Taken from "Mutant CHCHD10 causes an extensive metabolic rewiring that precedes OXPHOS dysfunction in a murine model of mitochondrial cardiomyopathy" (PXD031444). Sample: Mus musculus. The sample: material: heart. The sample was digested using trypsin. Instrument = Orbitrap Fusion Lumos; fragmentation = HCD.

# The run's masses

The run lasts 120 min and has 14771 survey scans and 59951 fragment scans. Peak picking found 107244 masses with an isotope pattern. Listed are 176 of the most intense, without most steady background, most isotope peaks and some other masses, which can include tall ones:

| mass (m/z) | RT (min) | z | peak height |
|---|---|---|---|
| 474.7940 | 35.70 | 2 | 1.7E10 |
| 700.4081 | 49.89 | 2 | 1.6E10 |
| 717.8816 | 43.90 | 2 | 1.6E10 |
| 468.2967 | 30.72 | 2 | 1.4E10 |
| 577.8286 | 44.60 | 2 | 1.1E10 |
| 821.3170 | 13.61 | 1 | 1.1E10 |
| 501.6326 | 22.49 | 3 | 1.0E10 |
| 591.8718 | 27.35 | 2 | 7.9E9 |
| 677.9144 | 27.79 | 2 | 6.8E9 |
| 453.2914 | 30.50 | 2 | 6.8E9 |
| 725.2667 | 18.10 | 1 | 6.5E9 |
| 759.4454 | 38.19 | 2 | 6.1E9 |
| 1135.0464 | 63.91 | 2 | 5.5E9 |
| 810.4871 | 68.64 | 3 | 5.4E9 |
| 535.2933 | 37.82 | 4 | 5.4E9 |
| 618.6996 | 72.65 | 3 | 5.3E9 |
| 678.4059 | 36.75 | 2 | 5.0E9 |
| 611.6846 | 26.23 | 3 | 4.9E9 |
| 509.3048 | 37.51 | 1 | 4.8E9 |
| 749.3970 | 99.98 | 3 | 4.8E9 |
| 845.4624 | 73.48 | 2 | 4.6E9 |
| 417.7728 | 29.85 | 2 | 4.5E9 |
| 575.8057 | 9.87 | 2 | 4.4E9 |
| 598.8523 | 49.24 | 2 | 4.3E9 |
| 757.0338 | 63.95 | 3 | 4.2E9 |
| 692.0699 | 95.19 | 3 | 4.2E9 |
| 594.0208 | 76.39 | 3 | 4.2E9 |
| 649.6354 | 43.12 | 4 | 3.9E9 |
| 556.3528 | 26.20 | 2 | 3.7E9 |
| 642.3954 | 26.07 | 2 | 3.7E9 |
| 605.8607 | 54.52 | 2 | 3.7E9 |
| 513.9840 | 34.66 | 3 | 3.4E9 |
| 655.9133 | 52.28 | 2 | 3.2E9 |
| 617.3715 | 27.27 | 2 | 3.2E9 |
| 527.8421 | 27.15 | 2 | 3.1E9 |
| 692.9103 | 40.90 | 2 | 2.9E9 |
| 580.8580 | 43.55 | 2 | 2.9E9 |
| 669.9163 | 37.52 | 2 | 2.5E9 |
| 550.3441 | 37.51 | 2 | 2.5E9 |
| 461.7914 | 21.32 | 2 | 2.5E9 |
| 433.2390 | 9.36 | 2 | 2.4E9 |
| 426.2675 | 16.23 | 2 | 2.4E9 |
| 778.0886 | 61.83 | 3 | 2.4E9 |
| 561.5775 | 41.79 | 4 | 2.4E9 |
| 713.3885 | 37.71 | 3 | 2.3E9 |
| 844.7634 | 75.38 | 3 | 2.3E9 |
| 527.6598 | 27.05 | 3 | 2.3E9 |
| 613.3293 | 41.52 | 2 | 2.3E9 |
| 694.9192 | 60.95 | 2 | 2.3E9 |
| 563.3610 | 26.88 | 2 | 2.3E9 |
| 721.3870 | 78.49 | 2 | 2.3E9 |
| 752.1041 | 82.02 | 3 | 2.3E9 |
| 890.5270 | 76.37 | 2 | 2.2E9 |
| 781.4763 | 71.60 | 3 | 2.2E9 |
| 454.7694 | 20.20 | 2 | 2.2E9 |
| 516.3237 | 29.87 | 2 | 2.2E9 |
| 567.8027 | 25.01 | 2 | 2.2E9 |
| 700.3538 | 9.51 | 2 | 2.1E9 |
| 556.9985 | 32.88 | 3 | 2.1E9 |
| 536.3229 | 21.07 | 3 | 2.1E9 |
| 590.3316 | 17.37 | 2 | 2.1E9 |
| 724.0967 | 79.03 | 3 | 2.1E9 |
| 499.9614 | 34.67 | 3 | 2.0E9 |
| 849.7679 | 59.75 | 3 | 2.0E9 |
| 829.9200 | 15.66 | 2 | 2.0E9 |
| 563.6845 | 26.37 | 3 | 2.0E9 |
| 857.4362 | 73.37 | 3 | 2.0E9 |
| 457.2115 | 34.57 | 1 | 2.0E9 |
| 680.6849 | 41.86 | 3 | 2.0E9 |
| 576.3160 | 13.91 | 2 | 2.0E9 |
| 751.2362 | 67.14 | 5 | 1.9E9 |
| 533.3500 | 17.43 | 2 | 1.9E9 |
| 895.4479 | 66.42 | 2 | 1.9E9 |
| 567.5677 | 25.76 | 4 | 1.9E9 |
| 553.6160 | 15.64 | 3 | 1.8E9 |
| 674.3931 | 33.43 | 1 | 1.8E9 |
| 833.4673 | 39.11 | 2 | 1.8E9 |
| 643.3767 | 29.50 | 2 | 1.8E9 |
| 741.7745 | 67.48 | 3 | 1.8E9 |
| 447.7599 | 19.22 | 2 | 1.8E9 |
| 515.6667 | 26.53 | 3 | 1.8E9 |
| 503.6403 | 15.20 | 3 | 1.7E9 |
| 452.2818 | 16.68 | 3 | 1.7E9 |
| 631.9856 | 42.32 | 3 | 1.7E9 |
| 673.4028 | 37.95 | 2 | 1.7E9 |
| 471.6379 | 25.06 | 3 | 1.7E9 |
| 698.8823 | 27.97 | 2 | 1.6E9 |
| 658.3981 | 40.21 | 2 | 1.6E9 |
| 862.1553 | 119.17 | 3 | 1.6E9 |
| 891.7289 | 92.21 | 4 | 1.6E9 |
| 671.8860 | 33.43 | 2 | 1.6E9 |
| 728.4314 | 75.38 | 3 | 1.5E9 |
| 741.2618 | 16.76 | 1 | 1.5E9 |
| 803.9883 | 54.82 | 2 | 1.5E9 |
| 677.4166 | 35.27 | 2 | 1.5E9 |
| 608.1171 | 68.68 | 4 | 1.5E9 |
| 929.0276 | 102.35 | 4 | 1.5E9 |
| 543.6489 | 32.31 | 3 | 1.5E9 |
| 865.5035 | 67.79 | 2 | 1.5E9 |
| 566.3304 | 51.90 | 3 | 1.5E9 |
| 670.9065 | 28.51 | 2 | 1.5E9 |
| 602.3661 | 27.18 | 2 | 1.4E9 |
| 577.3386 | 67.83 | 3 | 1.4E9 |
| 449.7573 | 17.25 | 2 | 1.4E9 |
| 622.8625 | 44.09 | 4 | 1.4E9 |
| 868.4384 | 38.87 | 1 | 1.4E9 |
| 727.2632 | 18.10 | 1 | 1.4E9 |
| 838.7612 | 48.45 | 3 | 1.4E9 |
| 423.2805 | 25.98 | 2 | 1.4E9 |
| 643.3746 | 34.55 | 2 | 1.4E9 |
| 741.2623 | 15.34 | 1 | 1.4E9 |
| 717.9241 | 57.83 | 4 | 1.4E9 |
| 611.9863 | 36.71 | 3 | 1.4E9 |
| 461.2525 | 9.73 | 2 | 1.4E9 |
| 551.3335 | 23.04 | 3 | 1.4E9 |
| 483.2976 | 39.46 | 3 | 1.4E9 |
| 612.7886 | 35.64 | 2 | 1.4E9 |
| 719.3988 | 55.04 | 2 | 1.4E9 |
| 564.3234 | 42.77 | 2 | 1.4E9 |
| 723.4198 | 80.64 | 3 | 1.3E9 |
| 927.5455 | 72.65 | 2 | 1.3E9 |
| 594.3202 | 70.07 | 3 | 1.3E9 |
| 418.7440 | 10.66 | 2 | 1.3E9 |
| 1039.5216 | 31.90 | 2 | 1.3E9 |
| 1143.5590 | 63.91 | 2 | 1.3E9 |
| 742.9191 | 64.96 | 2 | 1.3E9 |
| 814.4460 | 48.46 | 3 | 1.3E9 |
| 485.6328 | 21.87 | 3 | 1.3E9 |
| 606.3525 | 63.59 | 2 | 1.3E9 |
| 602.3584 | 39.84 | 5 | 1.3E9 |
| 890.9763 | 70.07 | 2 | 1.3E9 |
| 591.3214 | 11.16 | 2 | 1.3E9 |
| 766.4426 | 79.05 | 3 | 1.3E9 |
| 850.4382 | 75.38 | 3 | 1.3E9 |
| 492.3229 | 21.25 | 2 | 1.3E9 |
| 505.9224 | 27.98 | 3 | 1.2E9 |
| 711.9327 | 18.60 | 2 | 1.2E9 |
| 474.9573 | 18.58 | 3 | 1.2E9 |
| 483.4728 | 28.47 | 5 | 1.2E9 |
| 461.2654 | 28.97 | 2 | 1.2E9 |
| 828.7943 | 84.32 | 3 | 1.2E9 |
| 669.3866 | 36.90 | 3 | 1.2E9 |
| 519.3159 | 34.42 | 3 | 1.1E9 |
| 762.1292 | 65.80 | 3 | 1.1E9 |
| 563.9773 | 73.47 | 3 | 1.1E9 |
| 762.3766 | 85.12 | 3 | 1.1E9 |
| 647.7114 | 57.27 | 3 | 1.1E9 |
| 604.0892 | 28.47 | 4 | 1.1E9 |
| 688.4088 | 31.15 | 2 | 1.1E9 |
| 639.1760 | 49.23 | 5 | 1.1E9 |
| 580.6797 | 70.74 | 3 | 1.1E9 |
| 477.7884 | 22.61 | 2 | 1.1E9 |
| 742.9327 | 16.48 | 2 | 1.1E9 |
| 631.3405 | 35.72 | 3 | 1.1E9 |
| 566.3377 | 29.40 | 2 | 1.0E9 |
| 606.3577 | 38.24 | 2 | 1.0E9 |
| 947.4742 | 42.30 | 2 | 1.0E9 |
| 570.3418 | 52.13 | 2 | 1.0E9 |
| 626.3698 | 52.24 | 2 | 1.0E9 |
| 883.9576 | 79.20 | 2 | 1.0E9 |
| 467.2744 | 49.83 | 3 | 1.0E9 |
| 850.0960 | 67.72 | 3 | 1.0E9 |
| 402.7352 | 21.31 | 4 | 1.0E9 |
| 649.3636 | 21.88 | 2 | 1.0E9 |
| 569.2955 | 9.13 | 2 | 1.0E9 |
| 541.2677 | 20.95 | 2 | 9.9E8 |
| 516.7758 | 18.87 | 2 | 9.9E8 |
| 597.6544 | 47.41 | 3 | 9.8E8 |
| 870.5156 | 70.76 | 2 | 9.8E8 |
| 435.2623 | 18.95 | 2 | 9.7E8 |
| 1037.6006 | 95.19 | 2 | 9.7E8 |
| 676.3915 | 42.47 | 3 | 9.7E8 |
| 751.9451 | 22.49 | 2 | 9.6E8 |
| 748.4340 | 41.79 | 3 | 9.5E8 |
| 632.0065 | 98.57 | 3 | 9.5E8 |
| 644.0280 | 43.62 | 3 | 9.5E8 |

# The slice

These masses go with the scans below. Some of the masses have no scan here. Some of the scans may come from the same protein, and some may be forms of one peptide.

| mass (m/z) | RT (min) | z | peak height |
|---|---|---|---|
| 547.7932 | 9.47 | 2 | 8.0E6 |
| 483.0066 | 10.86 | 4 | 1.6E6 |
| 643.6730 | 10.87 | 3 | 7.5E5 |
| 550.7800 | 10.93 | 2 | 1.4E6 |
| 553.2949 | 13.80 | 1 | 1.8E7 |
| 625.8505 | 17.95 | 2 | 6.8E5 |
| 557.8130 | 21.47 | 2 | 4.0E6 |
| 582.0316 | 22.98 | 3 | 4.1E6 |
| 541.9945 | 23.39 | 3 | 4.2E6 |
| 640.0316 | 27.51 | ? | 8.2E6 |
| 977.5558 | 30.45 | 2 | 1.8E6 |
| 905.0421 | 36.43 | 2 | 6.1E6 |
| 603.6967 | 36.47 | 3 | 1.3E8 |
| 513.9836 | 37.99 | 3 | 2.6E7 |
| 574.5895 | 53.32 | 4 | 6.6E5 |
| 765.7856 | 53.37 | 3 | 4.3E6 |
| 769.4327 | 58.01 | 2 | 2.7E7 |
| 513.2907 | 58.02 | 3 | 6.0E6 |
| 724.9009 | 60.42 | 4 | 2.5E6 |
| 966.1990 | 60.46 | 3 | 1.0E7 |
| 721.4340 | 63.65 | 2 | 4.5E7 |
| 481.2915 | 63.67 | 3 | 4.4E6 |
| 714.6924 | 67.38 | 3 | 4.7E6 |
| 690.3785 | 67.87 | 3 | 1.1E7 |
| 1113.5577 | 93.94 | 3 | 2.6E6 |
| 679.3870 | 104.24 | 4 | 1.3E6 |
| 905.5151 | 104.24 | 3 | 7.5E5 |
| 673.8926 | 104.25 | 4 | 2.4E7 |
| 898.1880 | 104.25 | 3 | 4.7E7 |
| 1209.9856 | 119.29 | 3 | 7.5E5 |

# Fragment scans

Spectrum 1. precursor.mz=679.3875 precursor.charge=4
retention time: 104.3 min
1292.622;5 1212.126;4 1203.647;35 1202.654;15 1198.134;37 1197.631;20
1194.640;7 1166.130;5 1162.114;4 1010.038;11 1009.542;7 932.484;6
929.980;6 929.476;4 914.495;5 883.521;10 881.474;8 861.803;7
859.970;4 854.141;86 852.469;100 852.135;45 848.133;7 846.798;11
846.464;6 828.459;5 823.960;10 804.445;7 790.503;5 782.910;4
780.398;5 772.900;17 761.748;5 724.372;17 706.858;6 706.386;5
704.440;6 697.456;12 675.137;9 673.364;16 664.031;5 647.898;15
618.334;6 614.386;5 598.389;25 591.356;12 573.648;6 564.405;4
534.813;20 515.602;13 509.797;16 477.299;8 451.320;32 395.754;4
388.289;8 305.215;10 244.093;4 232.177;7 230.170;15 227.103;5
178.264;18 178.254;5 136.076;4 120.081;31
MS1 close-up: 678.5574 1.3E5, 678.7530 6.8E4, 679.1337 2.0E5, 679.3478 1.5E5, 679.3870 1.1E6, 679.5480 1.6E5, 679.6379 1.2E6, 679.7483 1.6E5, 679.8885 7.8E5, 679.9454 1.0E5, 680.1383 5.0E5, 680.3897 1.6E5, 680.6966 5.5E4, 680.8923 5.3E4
Peptide candidates:
#1 [TMTpro]-TK[TMTpro]DDIIIC[Carbamidomethyl]EIGEVFK[TMTpro], carrying a sodium ion in place of a proton (+21.982 Da) at an undetermined site - 90%
Protein: Sorting and assembly machinery component 50 homolog (Samm50, Q8BGH2)
Marked peaks:
- 451.320: y1
- 598.389: y2
- 697.456: y3
- 509.797: y6²⁺
- 823.960: y11²⁺
- 881.474: y12²⁺
- 477.299: b3²⁺
- 534.813: b4²⁺
- 591.356: b5²⁺
- 647.898: b6²⁺
- 704.440: b7²⁺
- 1009.542: b12²⁺
- 929.980: y13-H2O²⁺
- 120.081: imm F
- 305.215: intact tag
- 1010.038: b12²⁺+i

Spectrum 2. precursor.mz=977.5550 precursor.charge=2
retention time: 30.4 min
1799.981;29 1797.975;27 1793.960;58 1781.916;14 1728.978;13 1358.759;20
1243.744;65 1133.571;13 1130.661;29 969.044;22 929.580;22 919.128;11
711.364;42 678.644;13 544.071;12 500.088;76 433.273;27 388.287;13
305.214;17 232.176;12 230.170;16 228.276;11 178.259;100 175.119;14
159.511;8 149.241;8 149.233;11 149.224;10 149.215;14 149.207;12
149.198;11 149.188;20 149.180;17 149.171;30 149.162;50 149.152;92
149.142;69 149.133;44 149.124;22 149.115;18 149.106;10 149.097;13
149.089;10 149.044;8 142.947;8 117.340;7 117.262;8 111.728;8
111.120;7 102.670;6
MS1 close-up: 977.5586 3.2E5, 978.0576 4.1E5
Peptide candidates:
#1 [TMTpro]-QYDISNPQK[TMTpro]PR - 99%
Protein: Selenium-binding protein 2 (Selenbp2, Q63836) (or a close relative)
Marked peaks:
- 175.119: y1
- 929.580: y5
- 1130.661: y7
- 1243.744: y8
- 1358.759: y9
- 433.273: b1
- 711.364: b3
- 969.044: precursor-NH3²⁺
- 305.214: intact tag

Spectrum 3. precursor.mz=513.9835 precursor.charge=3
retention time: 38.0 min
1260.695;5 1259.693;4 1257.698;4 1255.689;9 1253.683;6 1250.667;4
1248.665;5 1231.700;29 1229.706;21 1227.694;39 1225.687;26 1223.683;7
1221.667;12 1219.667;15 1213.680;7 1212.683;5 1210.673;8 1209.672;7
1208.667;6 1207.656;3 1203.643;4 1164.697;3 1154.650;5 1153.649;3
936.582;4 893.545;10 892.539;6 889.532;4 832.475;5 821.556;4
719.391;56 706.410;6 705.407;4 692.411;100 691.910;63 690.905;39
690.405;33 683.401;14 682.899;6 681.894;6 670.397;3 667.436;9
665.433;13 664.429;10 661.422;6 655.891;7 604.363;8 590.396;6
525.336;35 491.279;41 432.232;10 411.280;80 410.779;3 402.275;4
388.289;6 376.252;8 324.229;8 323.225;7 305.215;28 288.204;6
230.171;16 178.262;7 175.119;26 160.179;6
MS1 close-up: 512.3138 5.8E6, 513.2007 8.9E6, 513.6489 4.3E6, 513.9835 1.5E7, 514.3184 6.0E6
Peptide candidates:
#1 [TMTpro]-ADIDLTK[TMTpro]R - 90%
#2 [TMTpro]-ADLDITK[TMTpro]R - 10%
Protein: Small ribosomal subunit protein uS13 (Rps18, P62270) (or a close relative)
Marked peaks (first sequence):
- 175.119: y1
- 821.556: y4
- 411.280: y4²⁺
- 936.582: y5
- 525.336: y6²⁺
- 1164.697: y7
- 376.252: b1
- 491.279: b2
- 604.363: b3
- 719.391: b4
- 832.475: b5
- 590.396: y2-NH3
- 402.275: y4-H2O²⁺
- 305.215: intact tag

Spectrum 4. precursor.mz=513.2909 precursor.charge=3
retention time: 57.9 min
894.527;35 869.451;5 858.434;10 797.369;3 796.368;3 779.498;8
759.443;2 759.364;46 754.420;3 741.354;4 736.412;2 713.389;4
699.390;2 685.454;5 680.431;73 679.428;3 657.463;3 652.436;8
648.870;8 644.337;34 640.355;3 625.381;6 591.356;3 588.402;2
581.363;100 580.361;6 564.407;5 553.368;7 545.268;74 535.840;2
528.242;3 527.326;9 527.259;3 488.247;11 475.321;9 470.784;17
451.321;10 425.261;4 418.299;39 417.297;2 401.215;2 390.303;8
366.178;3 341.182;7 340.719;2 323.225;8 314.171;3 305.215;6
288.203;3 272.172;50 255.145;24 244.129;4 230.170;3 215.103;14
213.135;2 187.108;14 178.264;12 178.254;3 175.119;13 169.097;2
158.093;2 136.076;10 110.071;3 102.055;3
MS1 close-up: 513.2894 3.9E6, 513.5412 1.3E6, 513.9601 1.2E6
Peptide candidates:
#1 [TMTpro]-IYVVDVGSEPR - 99%
Protein: Selenium-binding protein 2 (Selenbp2, Q63836) (or a close relative)
Marked peaks:
- 175.119: y1
- 272.172: y2
- 401.215: y3
- 488.247: y4
- 545.268: y5
- 644.337: y6
- 759.364: y7
- 858.434: y8
- 418.299: b1
- 581.363: b2
- 680.431: b3
- 779.498: b4
- 894.527: b5
- 158.093: y1-NH3
- 255.145: y2-NH3
- 527.259: y5-H2O
- 528.242: y5-NH3
- 741.354: y7-H2O
- 390.303: a1
- 553.368: a2
- 652.436: a3
- 187.108: internal VD-CO
- 215.103: internal VD
- 244.129: internal VGS
- 314.171: internal VVD
- 102.055: imm E
- 136.076: imm Y
- 305.215: intact tag

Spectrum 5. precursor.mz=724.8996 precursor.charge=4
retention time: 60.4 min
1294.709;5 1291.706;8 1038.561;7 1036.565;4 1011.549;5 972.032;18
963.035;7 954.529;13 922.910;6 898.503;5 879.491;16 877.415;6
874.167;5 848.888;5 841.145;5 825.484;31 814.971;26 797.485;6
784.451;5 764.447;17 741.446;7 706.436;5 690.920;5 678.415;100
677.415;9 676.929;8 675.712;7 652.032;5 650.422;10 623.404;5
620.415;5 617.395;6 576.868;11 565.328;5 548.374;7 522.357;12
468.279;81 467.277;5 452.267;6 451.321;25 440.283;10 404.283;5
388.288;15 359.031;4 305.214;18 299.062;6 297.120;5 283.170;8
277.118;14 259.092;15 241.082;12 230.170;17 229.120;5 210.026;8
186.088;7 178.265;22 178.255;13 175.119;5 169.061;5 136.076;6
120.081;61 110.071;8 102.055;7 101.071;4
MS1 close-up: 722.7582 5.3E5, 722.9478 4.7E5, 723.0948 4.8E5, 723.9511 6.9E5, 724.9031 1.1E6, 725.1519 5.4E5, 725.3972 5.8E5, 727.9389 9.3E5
Peptide candidates:
#1 [TMTpro]-YPLFEGQETGK[TMTpro]K[TMTpro]ETVEE - 99%
Protein: Glycine--tRNA ligase (Gars1, Q9CZD3)
Marked peaks:
- 1038.561: y6
- 764.447: y8²⁺
- 814.971: y9²⁺
- 879.491: y10²⁺
- 972.032: y12²⁺
- 1036.565: y13²⁺
- 468.279: b1
- 565.328: b2
- 678.415: b3
- 825.484: b4
- 954.529: b5
- 1011.549: b6
- 841.145: b14³⁺
- 874.167: b15³⁺
- 259.092: y2-H2O
- 963.035: y12-H2O²⁺
- 440.283: a1
- 650.422: a3
- 797.485: a4
- 186.088: internal GQ
- 229.120: internal VE
- 277.118: internal FE
- 101.071: imm Q
- 102.055: imm E
- 120.081: imm F
- 136.076: imm Y
- 305.214: intact tag

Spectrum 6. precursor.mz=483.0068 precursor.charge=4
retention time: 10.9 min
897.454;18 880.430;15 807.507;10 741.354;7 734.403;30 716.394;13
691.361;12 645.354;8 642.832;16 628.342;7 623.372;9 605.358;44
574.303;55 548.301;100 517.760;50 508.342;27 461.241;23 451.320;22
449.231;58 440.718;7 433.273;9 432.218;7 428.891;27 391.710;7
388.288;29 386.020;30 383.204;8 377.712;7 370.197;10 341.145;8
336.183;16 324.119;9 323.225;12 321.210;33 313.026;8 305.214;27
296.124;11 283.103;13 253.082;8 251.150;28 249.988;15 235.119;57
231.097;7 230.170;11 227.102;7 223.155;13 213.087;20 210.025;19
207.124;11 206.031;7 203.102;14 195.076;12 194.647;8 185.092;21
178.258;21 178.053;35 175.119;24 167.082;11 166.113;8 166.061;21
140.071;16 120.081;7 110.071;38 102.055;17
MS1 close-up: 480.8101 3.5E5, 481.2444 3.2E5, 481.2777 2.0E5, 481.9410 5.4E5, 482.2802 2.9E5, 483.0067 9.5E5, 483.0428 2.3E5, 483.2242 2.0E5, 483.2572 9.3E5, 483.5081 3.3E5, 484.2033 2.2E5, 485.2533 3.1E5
Peptide candidates:
#1 [TMTpro]-QDPHLHPENPERR - 99%
Protein: Large ribosomal subunit protein bL28m (Mrpl28, Q9D1B9)
Marked peaks:
- 175.119: y1
- 166.113: y2²⁺
- 336.183: y5²⁺
- 897.454: y7
- 449.231: y7²⁺
- 517.760: y8²⁺
- 574.303: y9²⁺
- 383.204: y9³⁺
- 642.832: y10²⁺
- 428.891: y10³⁺
- 691.361: y11²⁺
- 461.241: y11³⁺
- 433.273: b1
- 548.301: b2
- 645.354: b3
- 391.710: b4²⁺
- 880.430: y7-NH3
- 440.718: y7-NH3²⁺
- 341.145: internal PEN
- 102.055: imm E
- 110.071: imm H
- 305.214: intact tag

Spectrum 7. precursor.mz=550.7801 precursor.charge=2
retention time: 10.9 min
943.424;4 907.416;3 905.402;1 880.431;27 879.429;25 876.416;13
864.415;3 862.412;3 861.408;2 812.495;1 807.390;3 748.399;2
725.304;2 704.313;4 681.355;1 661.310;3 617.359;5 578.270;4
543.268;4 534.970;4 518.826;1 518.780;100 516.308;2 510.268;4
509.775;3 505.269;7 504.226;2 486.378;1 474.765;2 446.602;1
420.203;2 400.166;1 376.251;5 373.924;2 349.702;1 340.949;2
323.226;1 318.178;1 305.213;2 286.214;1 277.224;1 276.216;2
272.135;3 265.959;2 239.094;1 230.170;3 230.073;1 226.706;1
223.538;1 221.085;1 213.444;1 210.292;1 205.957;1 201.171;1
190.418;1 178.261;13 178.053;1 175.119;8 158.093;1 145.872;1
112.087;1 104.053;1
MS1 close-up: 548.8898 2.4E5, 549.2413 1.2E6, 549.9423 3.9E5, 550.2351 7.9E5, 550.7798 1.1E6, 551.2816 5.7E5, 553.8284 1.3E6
Peptide candidates:
#1 [TMTpro]-AM[Oxidation]GTMNR - 90%
Protein: Charged multivesicular body protein 2a (Chmp2a, Q9DB34)
Marked peaks:
- 175.119: y1
- 420.203: y3
- 578.270: y5
- 725.304: y6
- 376.251: b1
- 681.355: b4
- 158.093: y1-NH3
- 272.135: y2-NH3
- 504.226: y4-NH3
- 661.310: y6-CH4SO
- 516.308: b3-CH4SO
- 617.359: b4-CH4SO
- 748.399: b5-CH4SO
- 518.780: precursor-CH4SO²⁺
- 104.053: imm M
- 112.087: imm R-NH3
- 305.213: intact tag

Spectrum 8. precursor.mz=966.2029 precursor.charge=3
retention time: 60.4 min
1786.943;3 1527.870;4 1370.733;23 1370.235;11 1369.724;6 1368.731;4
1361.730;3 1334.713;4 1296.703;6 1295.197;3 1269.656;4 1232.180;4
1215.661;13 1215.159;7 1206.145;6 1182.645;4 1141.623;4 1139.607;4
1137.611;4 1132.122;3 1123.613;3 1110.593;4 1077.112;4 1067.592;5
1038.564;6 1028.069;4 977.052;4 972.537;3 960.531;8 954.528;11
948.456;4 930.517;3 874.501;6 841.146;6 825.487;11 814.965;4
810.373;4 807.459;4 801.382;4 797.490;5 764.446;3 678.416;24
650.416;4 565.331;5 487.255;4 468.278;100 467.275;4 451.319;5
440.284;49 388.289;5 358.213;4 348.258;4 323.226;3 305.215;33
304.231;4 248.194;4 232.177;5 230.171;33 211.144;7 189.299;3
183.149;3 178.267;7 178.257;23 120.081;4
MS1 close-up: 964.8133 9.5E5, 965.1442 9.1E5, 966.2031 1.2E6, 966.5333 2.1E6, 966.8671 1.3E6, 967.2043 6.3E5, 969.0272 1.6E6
The same neutral mass as scan 5, in a different charge state and at about the same time. Recurring here: scan 5's b1, b2, b3, b4, b5, y6, y8²⁺ and y9²⁺.
Peptide candidates:
#1 [TMTpro]-YPLFEGQETGK[TMTpro]K[TMTpro]ETVEE - 99%
Protein: Glycine--tRNA ligase (Gars1, Q9CZD3)
Marked peaks:
- 1038.564: y6
- 764.446: y8²⁺
- 814.965: y9²⁺
- 1215.159: y16²⁺
- 468.278: b1
- 565.331: b2
- 678.416: b3
- 825.487: b4
- 954.528: b5
- 1139.607: b7
- 1206.145: y16-H2O²⁺
- 440.284: a1
- 650.416: a3
- 797.490: a4
- 960.531: precursor-NH3³⁺
- 183.149: internal PL-CO
- 211.144: internal PL
- 358.213: internal PLF
- 487.255: internal PLFE
- 120.081: imm F
- 305.215: intact tag
- 1215.661: y16²⁺+i

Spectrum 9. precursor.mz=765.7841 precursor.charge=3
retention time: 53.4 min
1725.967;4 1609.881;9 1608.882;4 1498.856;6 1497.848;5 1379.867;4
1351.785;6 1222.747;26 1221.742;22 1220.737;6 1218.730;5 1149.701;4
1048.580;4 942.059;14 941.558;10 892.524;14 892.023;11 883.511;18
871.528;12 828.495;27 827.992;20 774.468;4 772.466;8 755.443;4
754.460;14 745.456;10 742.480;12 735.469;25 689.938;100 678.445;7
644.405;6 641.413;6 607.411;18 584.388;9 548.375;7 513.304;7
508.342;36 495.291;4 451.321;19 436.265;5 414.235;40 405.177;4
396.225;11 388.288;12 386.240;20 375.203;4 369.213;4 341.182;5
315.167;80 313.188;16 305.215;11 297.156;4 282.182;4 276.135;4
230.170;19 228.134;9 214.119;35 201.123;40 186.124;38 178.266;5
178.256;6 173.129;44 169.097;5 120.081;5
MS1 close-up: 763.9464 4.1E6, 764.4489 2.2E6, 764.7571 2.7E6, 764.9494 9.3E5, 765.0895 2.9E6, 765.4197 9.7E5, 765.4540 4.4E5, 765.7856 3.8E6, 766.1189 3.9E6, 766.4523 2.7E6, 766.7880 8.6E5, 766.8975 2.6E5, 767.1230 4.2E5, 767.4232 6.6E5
Peptide candidates:
#1 TVNVVQFEPNK[TMTpro]GAVGK[TMTpro] - 99%
Protein: Glycine--tRNA ligase (Gars1, Q9CZD3)
Marked peaks:
- 451.321: y1
- 508.342: y2
- 607.411: y3
- 678.445: y4
- 735.469: y5
- 584.388: y6²⁺
- 641.413: y7²⁺
- 689.938: y8²⁺
- 754.460: y9²⁺
- 827.992: y10²⁺
- 892.023: y11²⁺
- 941.558: y12²⁺
- 201.123: b2
- 315.167: b3
- 414.235: b4
- 513.304: b5
- 745.456: y9-H2O²⁺
- 883.511: y11-NH3²⁺
- 297.156: b3-H2O
- 396.225: b4-H2O
- 495.291: b5-H2O
- 173.129: a2
- 386.240: a4
- 186.124: internal VN-CO
- 214.119: internal VN
- 228.134: internal VQ
- 276.135: internal QF
- 313.188: internal VNV
- 375.203: internal VQF
- 405.177: internal QFE
- 644.405: internal PNK[TMTpro]
- 772.466: internal PNK[TMTpro]GA
- 871.528: internal PNK[TMTpro]GAV
- 120.081: imm F
- 305.215: intact tag
- 828.495: y10²⁺+i
- 892.524: y11²⁺+i
- 942.059: y12²⁺+i

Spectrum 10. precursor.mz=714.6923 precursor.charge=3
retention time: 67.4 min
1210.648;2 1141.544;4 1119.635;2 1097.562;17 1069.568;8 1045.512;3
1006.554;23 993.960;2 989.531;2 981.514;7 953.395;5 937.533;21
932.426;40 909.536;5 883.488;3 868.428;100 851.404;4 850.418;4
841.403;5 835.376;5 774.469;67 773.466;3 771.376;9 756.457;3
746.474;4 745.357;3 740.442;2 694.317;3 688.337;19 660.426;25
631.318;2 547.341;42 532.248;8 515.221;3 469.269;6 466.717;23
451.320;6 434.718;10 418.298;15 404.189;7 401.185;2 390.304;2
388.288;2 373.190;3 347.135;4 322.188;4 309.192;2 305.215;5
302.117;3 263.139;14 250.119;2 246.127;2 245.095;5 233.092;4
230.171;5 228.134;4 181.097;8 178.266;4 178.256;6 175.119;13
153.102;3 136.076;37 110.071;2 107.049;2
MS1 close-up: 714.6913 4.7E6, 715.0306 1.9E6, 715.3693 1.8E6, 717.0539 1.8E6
Peptide candidates:
#1 [TMTpro]-LELNYC[Carbamidomethyl]IPM[Oxidation]GVQGGDR - 99%
Protein: Sorting and assembly machinery component 50 homolog (Samm50, Q8BGH2)
Marked peaks:
- 175.119: y1
- 404.189: y4
- 532.248: y5
- 631.318: y6
- 688.337: y7
- 835.376: y8
- 932.426: y9
- 466.717: y9²⁺
- 1045.512: y10
- 418.298: b1
- 547.341: b2
- 660.426: b3
- 774.469: b4
- 937.533: b5
- 1097.562: b6
- 1210.648: b7
- 515.221: y5-NH3
- 771.376: y8-CH4SO
- 868.428: y9-CH4SO
- 434.718: y9-CH4SO²⁺
- 981.514: y10-CH4SO
- 1141.544: y11-CH4SO
- 756.457: b4-H2O
- 390.304: a1
- 746.474: a4
- 909.536: a5
- 1069.568: a6
- 228.134: internal LN
- 245.095: internal PM[Oxidation]
- 302.117: internal PM[Oxidation]G
- 401.185: internal PM[Oxidation]GV
- 136.076: imm Y
- 305.215: intact tag

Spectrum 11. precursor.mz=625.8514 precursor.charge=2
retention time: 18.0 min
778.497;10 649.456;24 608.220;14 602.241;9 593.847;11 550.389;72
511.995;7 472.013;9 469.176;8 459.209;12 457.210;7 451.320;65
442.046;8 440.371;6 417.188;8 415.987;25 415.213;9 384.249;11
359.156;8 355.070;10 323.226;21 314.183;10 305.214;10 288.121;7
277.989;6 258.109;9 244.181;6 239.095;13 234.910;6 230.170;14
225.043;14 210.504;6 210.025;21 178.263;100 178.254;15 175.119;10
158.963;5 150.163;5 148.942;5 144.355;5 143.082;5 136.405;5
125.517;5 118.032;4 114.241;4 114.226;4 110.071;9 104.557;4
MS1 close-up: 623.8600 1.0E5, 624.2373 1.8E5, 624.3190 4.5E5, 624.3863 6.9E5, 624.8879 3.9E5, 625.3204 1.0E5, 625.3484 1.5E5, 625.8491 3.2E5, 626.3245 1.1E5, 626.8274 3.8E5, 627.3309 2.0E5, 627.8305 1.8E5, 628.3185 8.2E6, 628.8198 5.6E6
Peptide candidates:
#1 AADTNEVVK[TMTpro] - 99%
Protein: Inositol polyphosphate-5-phosphatase A (Inpp5a, Q7TNC9)
Marked peaks:
- 451.320: y1
- 550.389: y2
- 649.456: y3
- 778.497: y4
- 143.082: b2
- 258.109: b3
- 359.156: b4
- 602.241: b6
- 288.121: internal ADT
- 305.214: intact tag

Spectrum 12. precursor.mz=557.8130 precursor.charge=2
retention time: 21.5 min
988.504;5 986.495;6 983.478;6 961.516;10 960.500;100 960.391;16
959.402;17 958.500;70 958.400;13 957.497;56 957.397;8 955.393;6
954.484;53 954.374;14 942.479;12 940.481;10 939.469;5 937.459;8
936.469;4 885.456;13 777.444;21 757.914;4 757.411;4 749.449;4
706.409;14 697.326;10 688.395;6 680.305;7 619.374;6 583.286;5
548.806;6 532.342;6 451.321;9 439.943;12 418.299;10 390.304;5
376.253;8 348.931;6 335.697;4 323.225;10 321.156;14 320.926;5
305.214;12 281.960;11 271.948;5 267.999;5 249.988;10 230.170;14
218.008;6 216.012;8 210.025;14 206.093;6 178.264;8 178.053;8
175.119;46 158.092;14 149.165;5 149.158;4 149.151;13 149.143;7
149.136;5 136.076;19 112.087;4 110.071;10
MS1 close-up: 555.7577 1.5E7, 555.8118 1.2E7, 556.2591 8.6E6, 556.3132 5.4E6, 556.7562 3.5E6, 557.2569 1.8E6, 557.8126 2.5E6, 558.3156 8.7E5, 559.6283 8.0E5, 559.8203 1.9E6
Peptide candidates:
#1 [TMTpro]-INSSAYR - 99%
Protein: Ferroptosis suppressor protein 1 (Aifm2, Q8BUE4)
Marked peaks:
- 175.119: y1
- 583.286: y5
- 697.326: y6
- 418.299: b1
- 532.342: b2
- 619.374: b3
- 706.409: b4
- 777.444: b5
- 158.092: y1-NH3
- 321.156: y2-NH3
- 680.305: y6-NH3
- 688.395: b4-H2O
- 390.304: a1
- 749.449: a5
- 548.806: precursor-H2O²⁺
- 112.087: imm R-NH3
- 136.076: imm Y
- 305.214: intact tag

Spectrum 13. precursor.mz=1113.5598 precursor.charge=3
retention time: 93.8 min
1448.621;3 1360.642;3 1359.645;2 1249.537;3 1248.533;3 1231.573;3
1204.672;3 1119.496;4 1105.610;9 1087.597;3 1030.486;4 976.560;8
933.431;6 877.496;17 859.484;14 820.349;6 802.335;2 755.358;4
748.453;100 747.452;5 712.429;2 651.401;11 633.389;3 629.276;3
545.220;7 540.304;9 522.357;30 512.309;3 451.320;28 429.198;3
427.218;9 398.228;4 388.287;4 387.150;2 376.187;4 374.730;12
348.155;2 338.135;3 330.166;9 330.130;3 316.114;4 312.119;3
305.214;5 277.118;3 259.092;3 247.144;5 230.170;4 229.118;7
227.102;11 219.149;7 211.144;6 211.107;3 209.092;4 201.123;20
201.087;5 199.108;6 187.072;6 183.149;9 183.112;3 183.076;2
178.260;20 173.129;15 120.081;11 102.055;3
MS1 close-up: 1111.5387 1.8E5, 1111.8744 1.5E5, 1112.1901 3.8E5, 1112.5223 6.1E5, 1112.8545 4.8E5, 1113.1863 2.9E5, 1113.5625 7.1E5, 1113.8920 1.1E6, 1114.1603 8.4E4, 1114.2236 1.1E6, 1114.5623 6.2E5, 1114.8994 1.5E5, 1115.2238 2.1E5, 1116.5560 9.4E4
Peptide candidates:
#1 SLEPLPSSGTDFGALGEEAEFVEVEPEAK[TMTpro] - 99%
Protein: Sorting and assembly machinery component 50 homolog (Samm50, Q8BGH2)
Marked peaks:
- 451.320: y1
- 522.357: y2
- 651.401: y3
- 748.453: y4
- 374.730: y4²⁺
- 877.496: y5
- 976.560: y6
- 1105.610: y7
- 1204.672: y8
- 201.123: b2
- 330.166: b3
- 427.218: b4
- 540.304: b5
- 1359.645: b14
- 633.389: y3-H2O
- 859.484: y5-H2O
- 1087.597: y7-H2O
- 183.112: b2-H2O
- 173.129: a2
- 512.309: a5
- 183.076: internal EA-H2O
- 183.149: internal PL-CO
- 187.072: internal GE
- 199.108: internal EP-CO
- 201.087: internal EA
- 209.092: internal EP-H2O
- 211.107: internal VE-H2O
- 211.144: internal PL
- 219.149: internal FV-CO
- 227.102: internal EP
- 229.118: internal VE
- 247.144: internal FV
- 259.092: internal EE
- 277.118: internal EF
- 312.119: internal EEA-H2O
- 316.114: internal GEE
- 330.130: internal EEA
- 348.155: internal AEF
- 376.187: internal EFV
- 387.150: internal GEEA
- 429.198: internal LGEE
- 545.220: internal PSSGTD
- 102.055: imm E
- 120.081: imm F
- 305.214: intact tag
- 1360.642: b14+i

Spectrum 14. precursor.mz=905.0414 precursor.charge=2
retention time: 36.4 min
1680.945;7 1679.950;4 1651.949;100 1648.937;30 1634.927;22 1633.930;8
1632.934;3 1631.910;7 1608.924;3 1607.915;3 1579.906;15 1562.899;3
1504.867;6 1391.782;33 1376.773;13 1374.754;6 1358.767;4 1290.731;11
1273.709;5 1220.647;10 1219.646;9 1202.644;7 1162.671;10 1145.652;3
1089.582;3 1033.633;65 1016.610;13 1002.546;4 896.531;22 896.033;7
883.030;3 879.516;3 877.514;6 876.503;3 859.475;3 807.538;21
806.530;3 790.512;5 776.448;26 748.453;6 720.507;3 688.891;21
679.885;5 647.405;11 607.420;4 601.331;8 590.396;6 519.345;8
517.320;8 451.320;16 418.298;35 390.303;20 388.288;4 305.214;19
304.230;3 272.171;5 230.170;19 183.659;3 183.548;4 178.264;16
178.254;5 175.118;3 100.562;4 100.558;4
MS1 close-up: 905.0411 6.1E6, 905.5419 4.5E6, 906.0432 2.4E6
Peptide candidates:
#1 [TMTpro]-LTQEPESIRK[TMTpro] - 99%
Protein: Clathrin light chain B (Cltb, Q6IRU5)
Marked peaks:
- 451.320: y1
- 607.420: y2
- 720.507: y3
- 807.538: y4
- 1033.633: y6
- 517.320: y6²⁺
- 1162.671: y7
- 1290.731: y8
- 1391.782: y9
- 418.298: b1
- 519.345: b2
- 647.405: b3
- 776.448: b4
- 1002.546: b6
- 1089.582: b7
- 1358.767: b9
- 679.885: b9²⁺
- 590.396: y2-NH3
- 790.512: y4-NH3
- 1016.610: y6-NH3
- 1145.652: y7-NH3
- 1273.709: y8-NH3
- 1374.754: y9-NH3
- 390.303: a1
- 748.453: a4
- 896.033: precursor-H2O²⁺
- 896.531: precursor-NH3²⁺
- 305.214: intact tag

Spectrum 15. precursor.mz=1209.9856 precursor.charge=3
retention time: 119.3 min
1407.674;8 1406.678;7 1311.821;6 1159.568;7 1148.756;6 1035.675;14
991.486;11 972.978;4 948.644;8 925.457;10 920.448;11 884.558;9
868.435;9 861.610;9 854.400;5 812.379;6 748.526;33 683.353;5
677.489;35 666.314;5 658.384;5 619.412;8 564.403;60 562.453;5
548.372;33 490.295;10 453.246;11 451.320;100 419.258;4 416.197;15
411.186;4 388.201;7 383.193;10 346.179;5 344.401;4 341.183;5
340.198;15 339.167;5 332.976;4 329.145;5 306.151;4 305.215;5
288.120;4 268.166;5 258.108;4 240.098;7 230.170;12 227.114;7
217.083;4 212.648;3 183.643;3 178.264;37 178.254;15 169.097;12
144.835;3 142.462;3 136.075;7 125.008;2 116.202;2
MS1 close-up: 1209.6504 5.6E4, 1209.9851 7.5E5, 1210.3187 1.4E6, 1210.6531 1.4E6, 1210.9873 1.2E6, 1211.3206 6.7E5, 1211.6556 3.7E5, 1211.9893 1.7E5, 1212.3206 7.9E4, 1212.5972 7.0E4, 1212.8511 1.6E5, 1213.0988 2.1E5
Peptide candidates:
#1 LGGGMPGLGQGPPTDAPAVDTAEQVYISSLALLK[TMTpro] - 90%
Protein: 26S proteasome non-ATPase regulatory subunit 14 (Psmd14, O35593)
Marked peaks:
- 451.320: y1
- 564.403: y2
- 677.489: y3
- 748.526: y4
- 861.610: y5
- 948.644: y6
- 1035.675: y7
- 1148.756: y8
- 1311.821: y9
- 416.197: b5
- 683.353: b8
- 868.435: b10
- 925.457: b11
- 1406.678: b16
- 388.201: a5
- 169.097: internal AP
- 217.083: internal TD
- 240.098: internal EQ-H2O
- 258.108: internal EQ
- 268.166: internal PGL
- 288.120: internal TDA
- 329.145: internal AEQ
- 383.193: internal PAVD
- 411.186: internal PPTD
- 453.246: internal PGLGQ
- 136.075: imm Y
- 305.215: intact tag
- 1407.674: b16+i

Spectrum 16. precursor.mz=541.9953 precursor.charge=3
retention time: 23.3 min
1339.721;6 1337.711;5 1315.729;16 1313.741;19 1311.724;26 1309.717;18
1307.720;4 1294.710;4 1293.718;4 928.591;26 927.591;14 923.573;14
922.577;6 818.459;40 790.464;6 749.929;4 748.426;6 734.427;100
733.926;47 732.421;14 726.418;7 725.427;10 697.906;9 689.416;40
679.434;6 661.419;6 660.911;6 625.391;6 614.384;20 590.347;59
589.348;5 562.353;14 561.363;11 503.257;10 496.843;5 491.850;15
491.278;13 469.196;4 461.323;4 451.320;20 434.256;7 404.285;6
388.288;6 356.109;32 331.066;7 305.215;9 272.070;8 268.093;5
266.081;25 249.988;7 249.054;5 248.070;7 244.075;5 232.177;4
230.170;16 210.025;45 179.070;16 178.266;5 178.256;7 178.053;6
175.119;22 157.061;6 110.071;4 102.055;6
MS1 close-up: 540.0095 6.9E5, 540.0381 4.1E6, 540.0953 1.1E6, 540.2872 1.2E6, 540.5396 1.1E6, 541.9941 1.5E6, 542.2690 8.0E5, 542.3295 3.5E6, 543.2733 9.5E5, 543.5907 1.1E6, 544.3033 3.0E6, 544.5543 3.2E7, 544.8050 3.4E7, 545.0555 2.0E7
Peptide candidates:
#1 [TMTpro]-AK[TMTpro]LAEQAER - 90%
Protein: 14-3-3 protein beta/alpha (Ywhab, Q9CQV8) (or a close relative)
Marked peaks:
- 175.119: y1
- 503.257: y4
- 461.323: b3²⁺
- 496.843: b4²⁺
- 561.363: b5²⁺
- 625.391: b6²⁺
- 660.911: b7²⁺
- 725.427: b8²⁺
- 102.055: imm E
- 305.215: intact tag

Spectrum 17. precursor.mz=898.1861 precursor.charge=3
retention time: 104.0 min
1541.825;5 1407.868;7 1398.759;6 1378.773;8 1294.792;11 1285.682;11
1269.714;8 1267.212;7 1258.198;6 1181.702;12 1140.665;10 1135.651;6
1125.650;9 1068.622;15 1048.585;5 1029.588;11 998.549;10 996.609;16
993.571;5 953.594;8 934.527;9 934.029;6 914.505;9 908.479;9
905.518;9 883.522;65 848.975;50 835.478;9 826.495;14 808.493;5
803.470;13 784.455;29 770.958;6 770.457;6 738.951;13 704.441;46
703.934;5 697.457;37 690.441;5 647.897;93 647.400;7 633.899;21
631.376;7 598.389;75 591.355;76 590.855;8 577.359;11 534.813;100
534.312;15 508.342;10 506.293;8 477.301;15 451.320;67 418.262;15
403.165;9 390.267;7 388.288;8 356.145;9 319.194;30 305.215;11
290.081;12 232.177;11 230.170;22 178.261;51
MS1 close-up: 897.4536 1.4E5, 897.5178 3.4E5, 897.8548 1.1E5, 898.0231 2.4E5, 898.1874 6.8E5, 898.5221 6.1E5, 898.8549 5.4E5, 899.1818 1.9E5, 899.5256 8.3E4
Compared with scan 1, this peptide measures about 21.98 Da lighter. Recurring here: scan 1's b3²⁺, b4²⁺, b5²⁺, b6²⁺, b7²⁺, y1, y2 and y3. Shifted by that mass, divided by the ion's charge: that scan's b12²⁺ to 998.549.
Peptide candidates:
#1 [TMTpro]-TK[TMTpro]DDIIIC[Carbamidomethyl]EIGEVFK[TMTpro] - 99%
Protein: Sorting and assembly machinery component 50 homolog (Samm50, Q8BGH2)
Marked peaks:
- 451.320: y1
- 598.389: y2
- 697.457: y3
- 826.495: y4
- 883.522: y5
- 996.609: y6
- 1125.650: y7
- 1285.682: y8
- 1398.759: y9
- 953.594: b3
- 477.301: b3²⁺
- 1068.622: b4
- 534.813: b4²⁺
- 1181.702: b5
- 591.355: b5²⁺
- 1294.792: b6
- 647.897: b6²⁺
- 1407.868: b7
- 704.441: b7²⁺
- 784.455: b8²⁺
- 848.975: b9²⁺
- 905.518: b10²⁺
- 934.029: b11²⁺
- 998.549: b12²⁺
- 808.493: y4-H2O
- 290.081: internal C[Carbamidomethyl]E
- 403.165: internal IC[Carbamidomethyl]E
- 305.215: intact tag
- 934.527: b11²⁺+i

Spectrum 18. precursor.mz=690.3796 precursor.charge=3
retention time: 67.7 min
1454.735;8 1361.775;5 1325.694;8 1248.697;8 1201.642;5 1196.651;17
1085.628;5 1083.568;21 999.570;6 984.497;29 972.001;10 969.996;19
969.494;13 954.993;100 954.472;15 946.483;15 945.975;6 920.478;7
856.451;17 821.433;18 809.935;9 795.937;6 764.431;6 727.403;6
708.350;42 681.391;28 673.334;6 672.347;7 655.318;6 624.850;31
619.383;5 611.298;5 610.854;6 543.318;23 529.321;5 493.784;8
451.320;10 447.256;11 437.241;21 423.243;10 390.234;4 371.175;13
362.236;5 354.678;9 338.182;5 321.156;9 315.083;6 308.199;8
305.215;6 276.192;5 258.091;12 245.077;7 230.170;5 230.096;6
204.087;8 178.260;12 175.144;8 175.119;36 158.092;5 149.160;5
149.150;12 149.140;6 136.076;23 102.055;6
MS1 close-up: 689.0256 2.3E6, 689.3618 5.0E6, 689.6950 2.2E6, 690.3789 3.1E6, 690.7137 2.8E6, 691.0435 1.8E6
Peptide candidates:
#1 [TMTpro]-GPREEIVYLPC[Carbamidomethyl]IYR - 99%
Protein: Selenium-binding protein 2 (Selenbp2, Q63836) (or a close relative)
Marked peaks:
- 175.119: y1
- 338.182: y2
- 611.298: y4
- 708.350: y5
- 354.678: y5²⁺
- 821.433: y6
- 984.497: y7
- 1083.568: y8
- 1196.651: y9
- 1325.694: y10
- 1454.735: y11
- 362.236: b1
- 308.199: b3²⁺
- 437.241: b5²⁺
- 493.784: b6²⁺
- 1085.628: b7
- 543.318: b7²⁺
- 1248.697: b8
- 624.850: b8²⁺
- 1361.775: b9
- 681.391: b9²⁺
- 809.935: b11²⁺
- 158.092: y1-NH3
- 321.156: y2-NH3
- 727.403: b4-NH3
- 856.451: b5-NH3
- 230.096: internal PC[Carbamidomethyl]-CO
- 258.091: internal PC[Carbamidomethyl]
- 371.175: internal LPC[Carbamidomethyl]
- 102.055: imm E
- 136.076: imm Y
- 305.215: intact tag

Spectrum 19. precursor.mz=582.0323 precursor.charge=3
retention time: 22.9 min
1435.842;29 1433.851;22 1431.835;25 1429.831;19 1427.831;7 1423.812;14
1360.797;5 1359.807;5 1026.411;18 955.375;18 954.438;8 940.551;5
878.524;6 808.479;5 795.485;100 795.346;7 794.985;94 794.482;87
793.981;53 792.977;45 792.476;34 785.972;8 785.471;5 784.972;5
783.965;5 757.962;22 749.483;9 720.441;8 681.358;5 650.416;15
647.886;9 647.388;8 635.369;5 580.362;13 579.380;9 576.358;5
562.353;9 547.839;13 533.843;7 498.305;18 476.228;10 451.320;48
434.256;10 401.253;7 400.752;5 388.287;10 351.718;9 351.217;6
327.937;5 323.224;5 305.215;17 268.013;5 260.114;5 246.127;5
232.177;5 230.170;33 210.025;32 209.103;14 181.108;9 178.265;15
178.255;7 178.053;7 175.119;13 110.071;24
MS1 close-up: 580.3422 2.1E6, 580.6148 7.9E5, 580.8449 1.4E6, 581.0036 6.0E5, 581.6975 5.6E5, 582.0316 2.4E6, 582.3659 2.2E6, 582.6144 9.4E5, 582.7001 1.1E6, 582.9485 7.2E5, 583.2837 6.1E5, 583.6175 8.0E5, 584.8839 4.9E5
Peptide candidates:
#1 [TMTpro]-EK[TMTpro]EVAQK[TMTpro] - 90%
Protein: Inter-alpha-trypsin inhibitor heavy chain H3 (Itih3, Q61704)
Marked peaks:
- 451.320: y1
- 579.380: y2
- 650.416: y3
- 749.483: y4
- 878.524: y5
- 434.256: b1
- 498.305: b3²⁺
- 547.839: b4²⁺
- 647.388: b6²⁺
- 562.353: y2-NH3
- 576.358: precursor-NH3³⁺
- 305.215: intact tag
- 647.886: b6²⁺+i

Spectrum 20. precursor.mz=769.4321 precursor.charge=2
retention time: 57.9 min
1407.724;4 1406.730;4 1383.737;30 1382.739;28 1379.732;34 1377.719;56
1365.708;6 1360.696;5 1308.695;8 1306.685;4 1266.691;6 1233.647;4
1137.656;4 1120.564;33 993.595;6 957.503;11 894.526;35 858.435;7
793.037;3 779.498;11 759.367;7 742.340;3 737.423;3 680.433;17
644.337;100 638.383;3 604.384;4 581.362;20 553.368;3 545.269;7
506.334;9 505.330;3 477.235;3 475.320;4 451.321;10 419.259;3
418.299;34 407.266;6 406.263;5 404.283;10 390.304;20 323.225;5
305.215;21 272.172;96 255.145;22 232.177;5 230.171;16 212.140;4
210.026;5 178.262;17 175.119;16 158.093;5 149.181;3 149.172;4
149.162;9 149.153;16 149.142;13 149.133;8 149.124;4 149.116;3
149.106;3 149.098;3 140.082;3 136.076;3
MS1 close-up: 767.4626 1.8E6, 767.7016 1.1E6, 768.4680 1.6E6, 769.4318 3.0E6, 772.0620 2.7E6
The same neutral mass as scan 4, in a different charge state and at about the same time. Shared peaks include scan 4's b4, b5, y1, y2, y5, y6, y7 and y8.
Peptide candidates:
#1 [TMTpro]-IYVVDVGSEPR - 99%
Protein: Selenium-binding protein 2 (Selenbp2, Q63836) (or a close relative)
Marked peaks:
- 175.119: y1
- 272.172: y2
- 545.269: y5
- 644.337: y6
- 759.367: y7
- 858.435: y8
- 957.503: y9
- 1120.564: y10
- 418.299: b1
- 581.362: b2
- 680.433: b3
- 779.498: b4
- 894.526: b5
- 993.595: b6
- 1137.656: b8
- 1266.691: b9
- 158.093: y1-NH3
- 255.145: y2-NH3
- 742.340: y7-NH3
- 390.304: a1
- 553.368: a2
- 477.235: internal YVVD
- 136.076: imm Y
- 305.215: intact tag

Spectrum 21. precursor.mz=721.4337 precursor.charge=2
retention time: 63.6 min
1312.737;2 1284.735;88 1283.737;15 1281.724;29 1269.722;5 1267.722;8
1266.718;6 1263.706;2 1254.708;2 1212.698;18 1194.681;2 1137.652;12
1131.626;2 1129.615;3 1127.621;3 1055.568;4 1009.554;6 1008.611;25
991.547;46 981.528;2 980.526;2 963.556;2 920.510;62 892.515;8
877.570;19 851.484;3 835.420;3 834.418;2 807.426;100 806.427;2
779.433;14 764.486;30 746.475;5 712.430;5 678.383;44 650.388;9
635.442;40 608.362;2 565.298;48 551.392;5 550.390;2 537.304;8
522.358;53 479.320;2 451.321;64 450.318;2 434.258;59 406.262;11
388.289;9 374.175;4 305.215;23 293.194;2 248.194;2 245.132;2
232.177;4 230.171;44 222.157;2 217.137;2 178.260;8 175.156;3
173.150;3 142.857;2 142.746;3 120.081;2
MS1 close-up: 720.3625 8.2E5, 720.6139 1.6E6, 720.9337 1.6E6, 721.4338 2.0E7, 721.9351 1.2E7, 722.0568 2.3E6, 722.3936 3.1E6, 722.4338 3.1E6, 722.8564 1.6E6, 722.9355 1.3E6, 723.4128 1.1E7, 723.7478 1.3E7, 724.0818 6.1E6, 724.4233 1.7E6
Peptide candidates:
#1 [TMTpro]-EMLELAK[TMTpro] - 99%
Protein: 26S proteasome non-ATPase regulatory subunit 14 (Psmd14, O35593)
Marked peaks:
- 451.321: y1
- 522.358: y2
- 635.442: y3
- 764.486: y4
- 877.570: y5
- 1008.611: y6
- 434.258: b1
- 565.298: b2
- 678.383: b3
- 807.426: b4
- 920.510: b5
- 991.547: b6
- 746.475: y4-H2O
- 406.262: a1
- 537.304: a2
- 650.388: a3
- 779.433: a4
- 892.515: a5
- 963.556: a6
- 712.430: precursor-H2O²⁺
- 217.137: internal ML-CO
- 245.132: internal ML
- 374.175: internal MLE
- 305.215: intact tag

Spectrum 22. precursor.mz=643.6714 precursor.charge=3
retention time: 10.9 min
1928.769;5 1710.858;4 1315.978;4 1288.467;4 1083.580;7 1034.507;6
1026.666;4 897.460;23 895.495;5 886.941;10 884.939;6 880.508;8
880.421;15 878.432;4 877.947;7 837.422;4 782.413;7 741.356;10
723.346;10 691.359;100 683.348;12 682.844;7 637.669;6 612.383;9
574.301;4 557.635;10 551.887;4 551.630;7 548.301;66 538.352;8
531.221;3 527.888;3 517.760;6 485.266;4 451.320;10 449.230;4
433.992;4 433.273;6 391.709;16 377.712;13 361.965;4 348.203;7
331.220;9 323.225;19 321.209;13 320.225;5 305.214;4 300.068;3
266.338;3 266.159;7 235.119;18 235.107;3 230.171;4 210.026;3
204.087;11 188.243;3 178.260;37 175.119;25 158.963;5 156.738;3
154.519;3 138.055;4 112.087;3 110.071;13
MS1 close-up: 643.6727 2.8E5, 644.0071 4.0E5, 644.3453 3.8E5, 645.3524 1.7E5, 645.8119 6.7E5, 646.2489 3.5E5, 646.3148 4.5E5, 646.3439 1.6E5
Same neutral mass as scan 6, in a different charge state and at about the same time. Shared peaks include that scan's b2, b4²⁺, y1, y7, y7²⁺, y8²⁺, y9²⁺ and y11²⁺.
Peptide candidates:
#1 [TMTpro]-QDPHLHPENPERR - 99%
Protein: Large ribosomal subunit protein bL28m (Mrpl28, Q9D1B9)
Marked peaks:
- 175.119: y1
- 331.220: y2
- 897.460: y7
- 449.230: y7²⁺
- 1034.507: y8
- 517.760: y8²⁺
- 574.301: y9²⁺
- 691.359: y11²⁺
- 433.273: b1
- 548.301: b2
- 782.413: b4
- 391.709: b4²⁺
- 895.495: b5
- 877.947: b12²⁺
- 880.421: y7-NH3
- 682.844: y11-NH3²⁺
- 637.669: precursor-H2O³⁺
- 235.119: internal PH
- 348.203: internal PHL
- 723.346: internal PENPER
- 110.071: imm H
- 112.087: imm R-NH3
- 305.214: intact tag

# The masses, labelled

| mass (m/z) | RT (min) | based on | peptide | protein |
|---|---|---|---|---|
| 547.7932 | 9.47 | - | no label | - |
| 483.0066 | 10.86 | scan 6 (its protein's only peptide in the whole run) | [TMTpro]-QDPHLHPENPERR | Mrpl28 (rests on one peptide) |
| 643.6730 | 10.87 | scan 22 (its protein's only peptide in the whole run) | [TMTpro]-QDPHLHPENPERR | Mrpl28 (rests on one peptide) |
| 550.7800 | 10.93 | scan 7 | [TMTpro]-AM[Oxidation]GTMNR | Chmp2a |
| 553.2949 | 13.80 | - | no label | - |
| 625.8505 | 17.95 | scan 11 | AADTNEVVK[TMTpro] | Inpp5a |
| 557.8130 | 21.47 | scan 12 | [TMTpro]-INSSAYR | Aifm2 |
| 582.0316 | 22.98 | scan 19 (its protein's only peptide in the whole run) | [TMTpro]-EK[TMTpro]EVAQK[TMTpro] | Itih3 (rests on one peptide) |
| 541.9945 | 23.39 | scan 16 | [TMTpro]-AK[TMTpro]LAEQAER | Ywhab (or a close relative) |
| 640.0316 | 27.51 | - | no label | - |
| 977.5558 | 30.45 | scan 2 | [TMTpro]-QYDISNPQK[TMTpro]PR | Selenbp2 (or a close relative) |
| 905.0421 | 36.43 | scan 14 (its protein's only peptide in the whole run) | [TMTpro]-LTQEPESIRK[TMTpro] | Cltb (rests on one peptide) |
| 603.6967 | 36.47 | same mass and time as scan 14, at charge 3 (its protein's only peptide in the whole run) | [TMTpro]-LTQEPESIRK[TMTpro] | Cltb (rests on one peptide) |
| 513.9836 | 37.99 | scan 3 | [TMTpro]-ADIDLTK[TMTpro]R | Rps18 (or a close relative) |
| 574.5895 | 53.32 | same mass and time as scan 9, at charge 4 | TVNVVQFEPNK[TMTpro]GAVGK[TMTpro] | Gars1 |
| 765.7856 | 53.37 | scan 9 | TVNVVQFEPNK[TMTpro]GAVGK[TMTpro] | Gars1 |
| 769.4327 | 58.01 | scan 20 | [TMTpro]-IYVVDVGSEPR | Selenbp2 (or a close relative) |
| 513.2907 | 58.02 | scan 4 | [TMTpro]-IYVVDVGSEPR | Selenbp2 (or a close relative) |
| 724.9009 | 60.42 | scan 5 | [TMTpro]-YPLFEGQETGK[TMTpro]K[TMTpro]ETVEE | Gars1 |
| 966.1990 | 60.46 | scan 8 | [TMTpro]-YPLFEGQETGK[TMTpro]K[TMTpro]ETVEE | Gars1 |
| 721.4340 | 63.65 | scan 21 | [TMTpro]-EMLELAK[TMTpro] | Psmd14 |
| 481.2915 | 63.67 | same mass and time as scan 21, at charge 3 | [TMTpro]-EMLELAK[TMTpro] | Psmd14 |
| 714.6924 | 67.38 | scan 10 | [TMTpro]-LELNYC[Carbamidomethyl]IPM[Oxidation]GVQGGDR | Samm50 |
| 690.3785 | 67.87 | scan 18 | [TMTpro]-GPREEIVYLPC[Carbamidomethyl]IYR | Selenbp2 (or a close relative) |
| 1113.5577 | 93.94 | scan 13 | SLEPLPSSGTDFGALGEEAEFVEVEPEAK[TMTpro] | Samm50 |
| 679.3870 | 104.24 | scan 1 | [TMTpro]-TK[TMTpro]DDIIIC[Carbamidomethyl]EIGEVFK[TMTpro] and a sodium ion in place of a proton (+21.982 Da), position not fixed by the fragments | Samm50 |
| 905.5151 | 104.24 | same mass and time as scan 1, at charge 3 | [TMTpro]-TK[TMTpro]DDIIIC[Carbamidomethyl]EIGEVFK[TMTpro] plus a sodium ion in place of a proton (+21.982 Da), site not determined | Samm50 |
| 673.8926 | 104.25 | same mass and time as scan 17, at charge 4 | [TMTpro]-TK[TMTpro]DDIIIC[Carbamidomethyl]EIGEVFK[TMTpro] | Samm50 |
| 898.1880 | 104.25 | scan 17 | [TMTpro]-TK[TMTpro]DDIIIC[Carbamidomethyl]EIGEVFK[TMTpro] | Samm50 |
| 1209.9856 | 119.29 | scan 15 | LGGGMPGLGQGPPTDAPAVDTAEQVYISSLALLK[TMTpro] | Psmd14 |

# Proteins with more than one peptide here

- Scans 1, 10, 13 and 17: 3 peptides of Sorting and assembly machinery component 50 homolog (Samm50, Q8BGH2). These scans cover residues 8-36, 58-72 and 440-455 of its 469 residues.
- Scans 2, 4, 18 and 20: 3 peptides of Selenium-binding protein 2 (Selenbp2, Q63836). These scans cover residues 21-34, 104-114 and 334-344 of its 472 residues. Each could also come from a close relative.
- Scans 5, 8 and 9: 2 peptides of Glycine--tRNA ligase (Gars1, Q9CZD3). These scans cover residues 481-496 and 713-729 of its 729 residues.
- Scans 15 and 21: 2 peptides of 26S proteasome non-ATPase regulatory subunit 14 (Psmd14, O35593). These scans cover residues 7-40 and 247-253 of its 310 residues.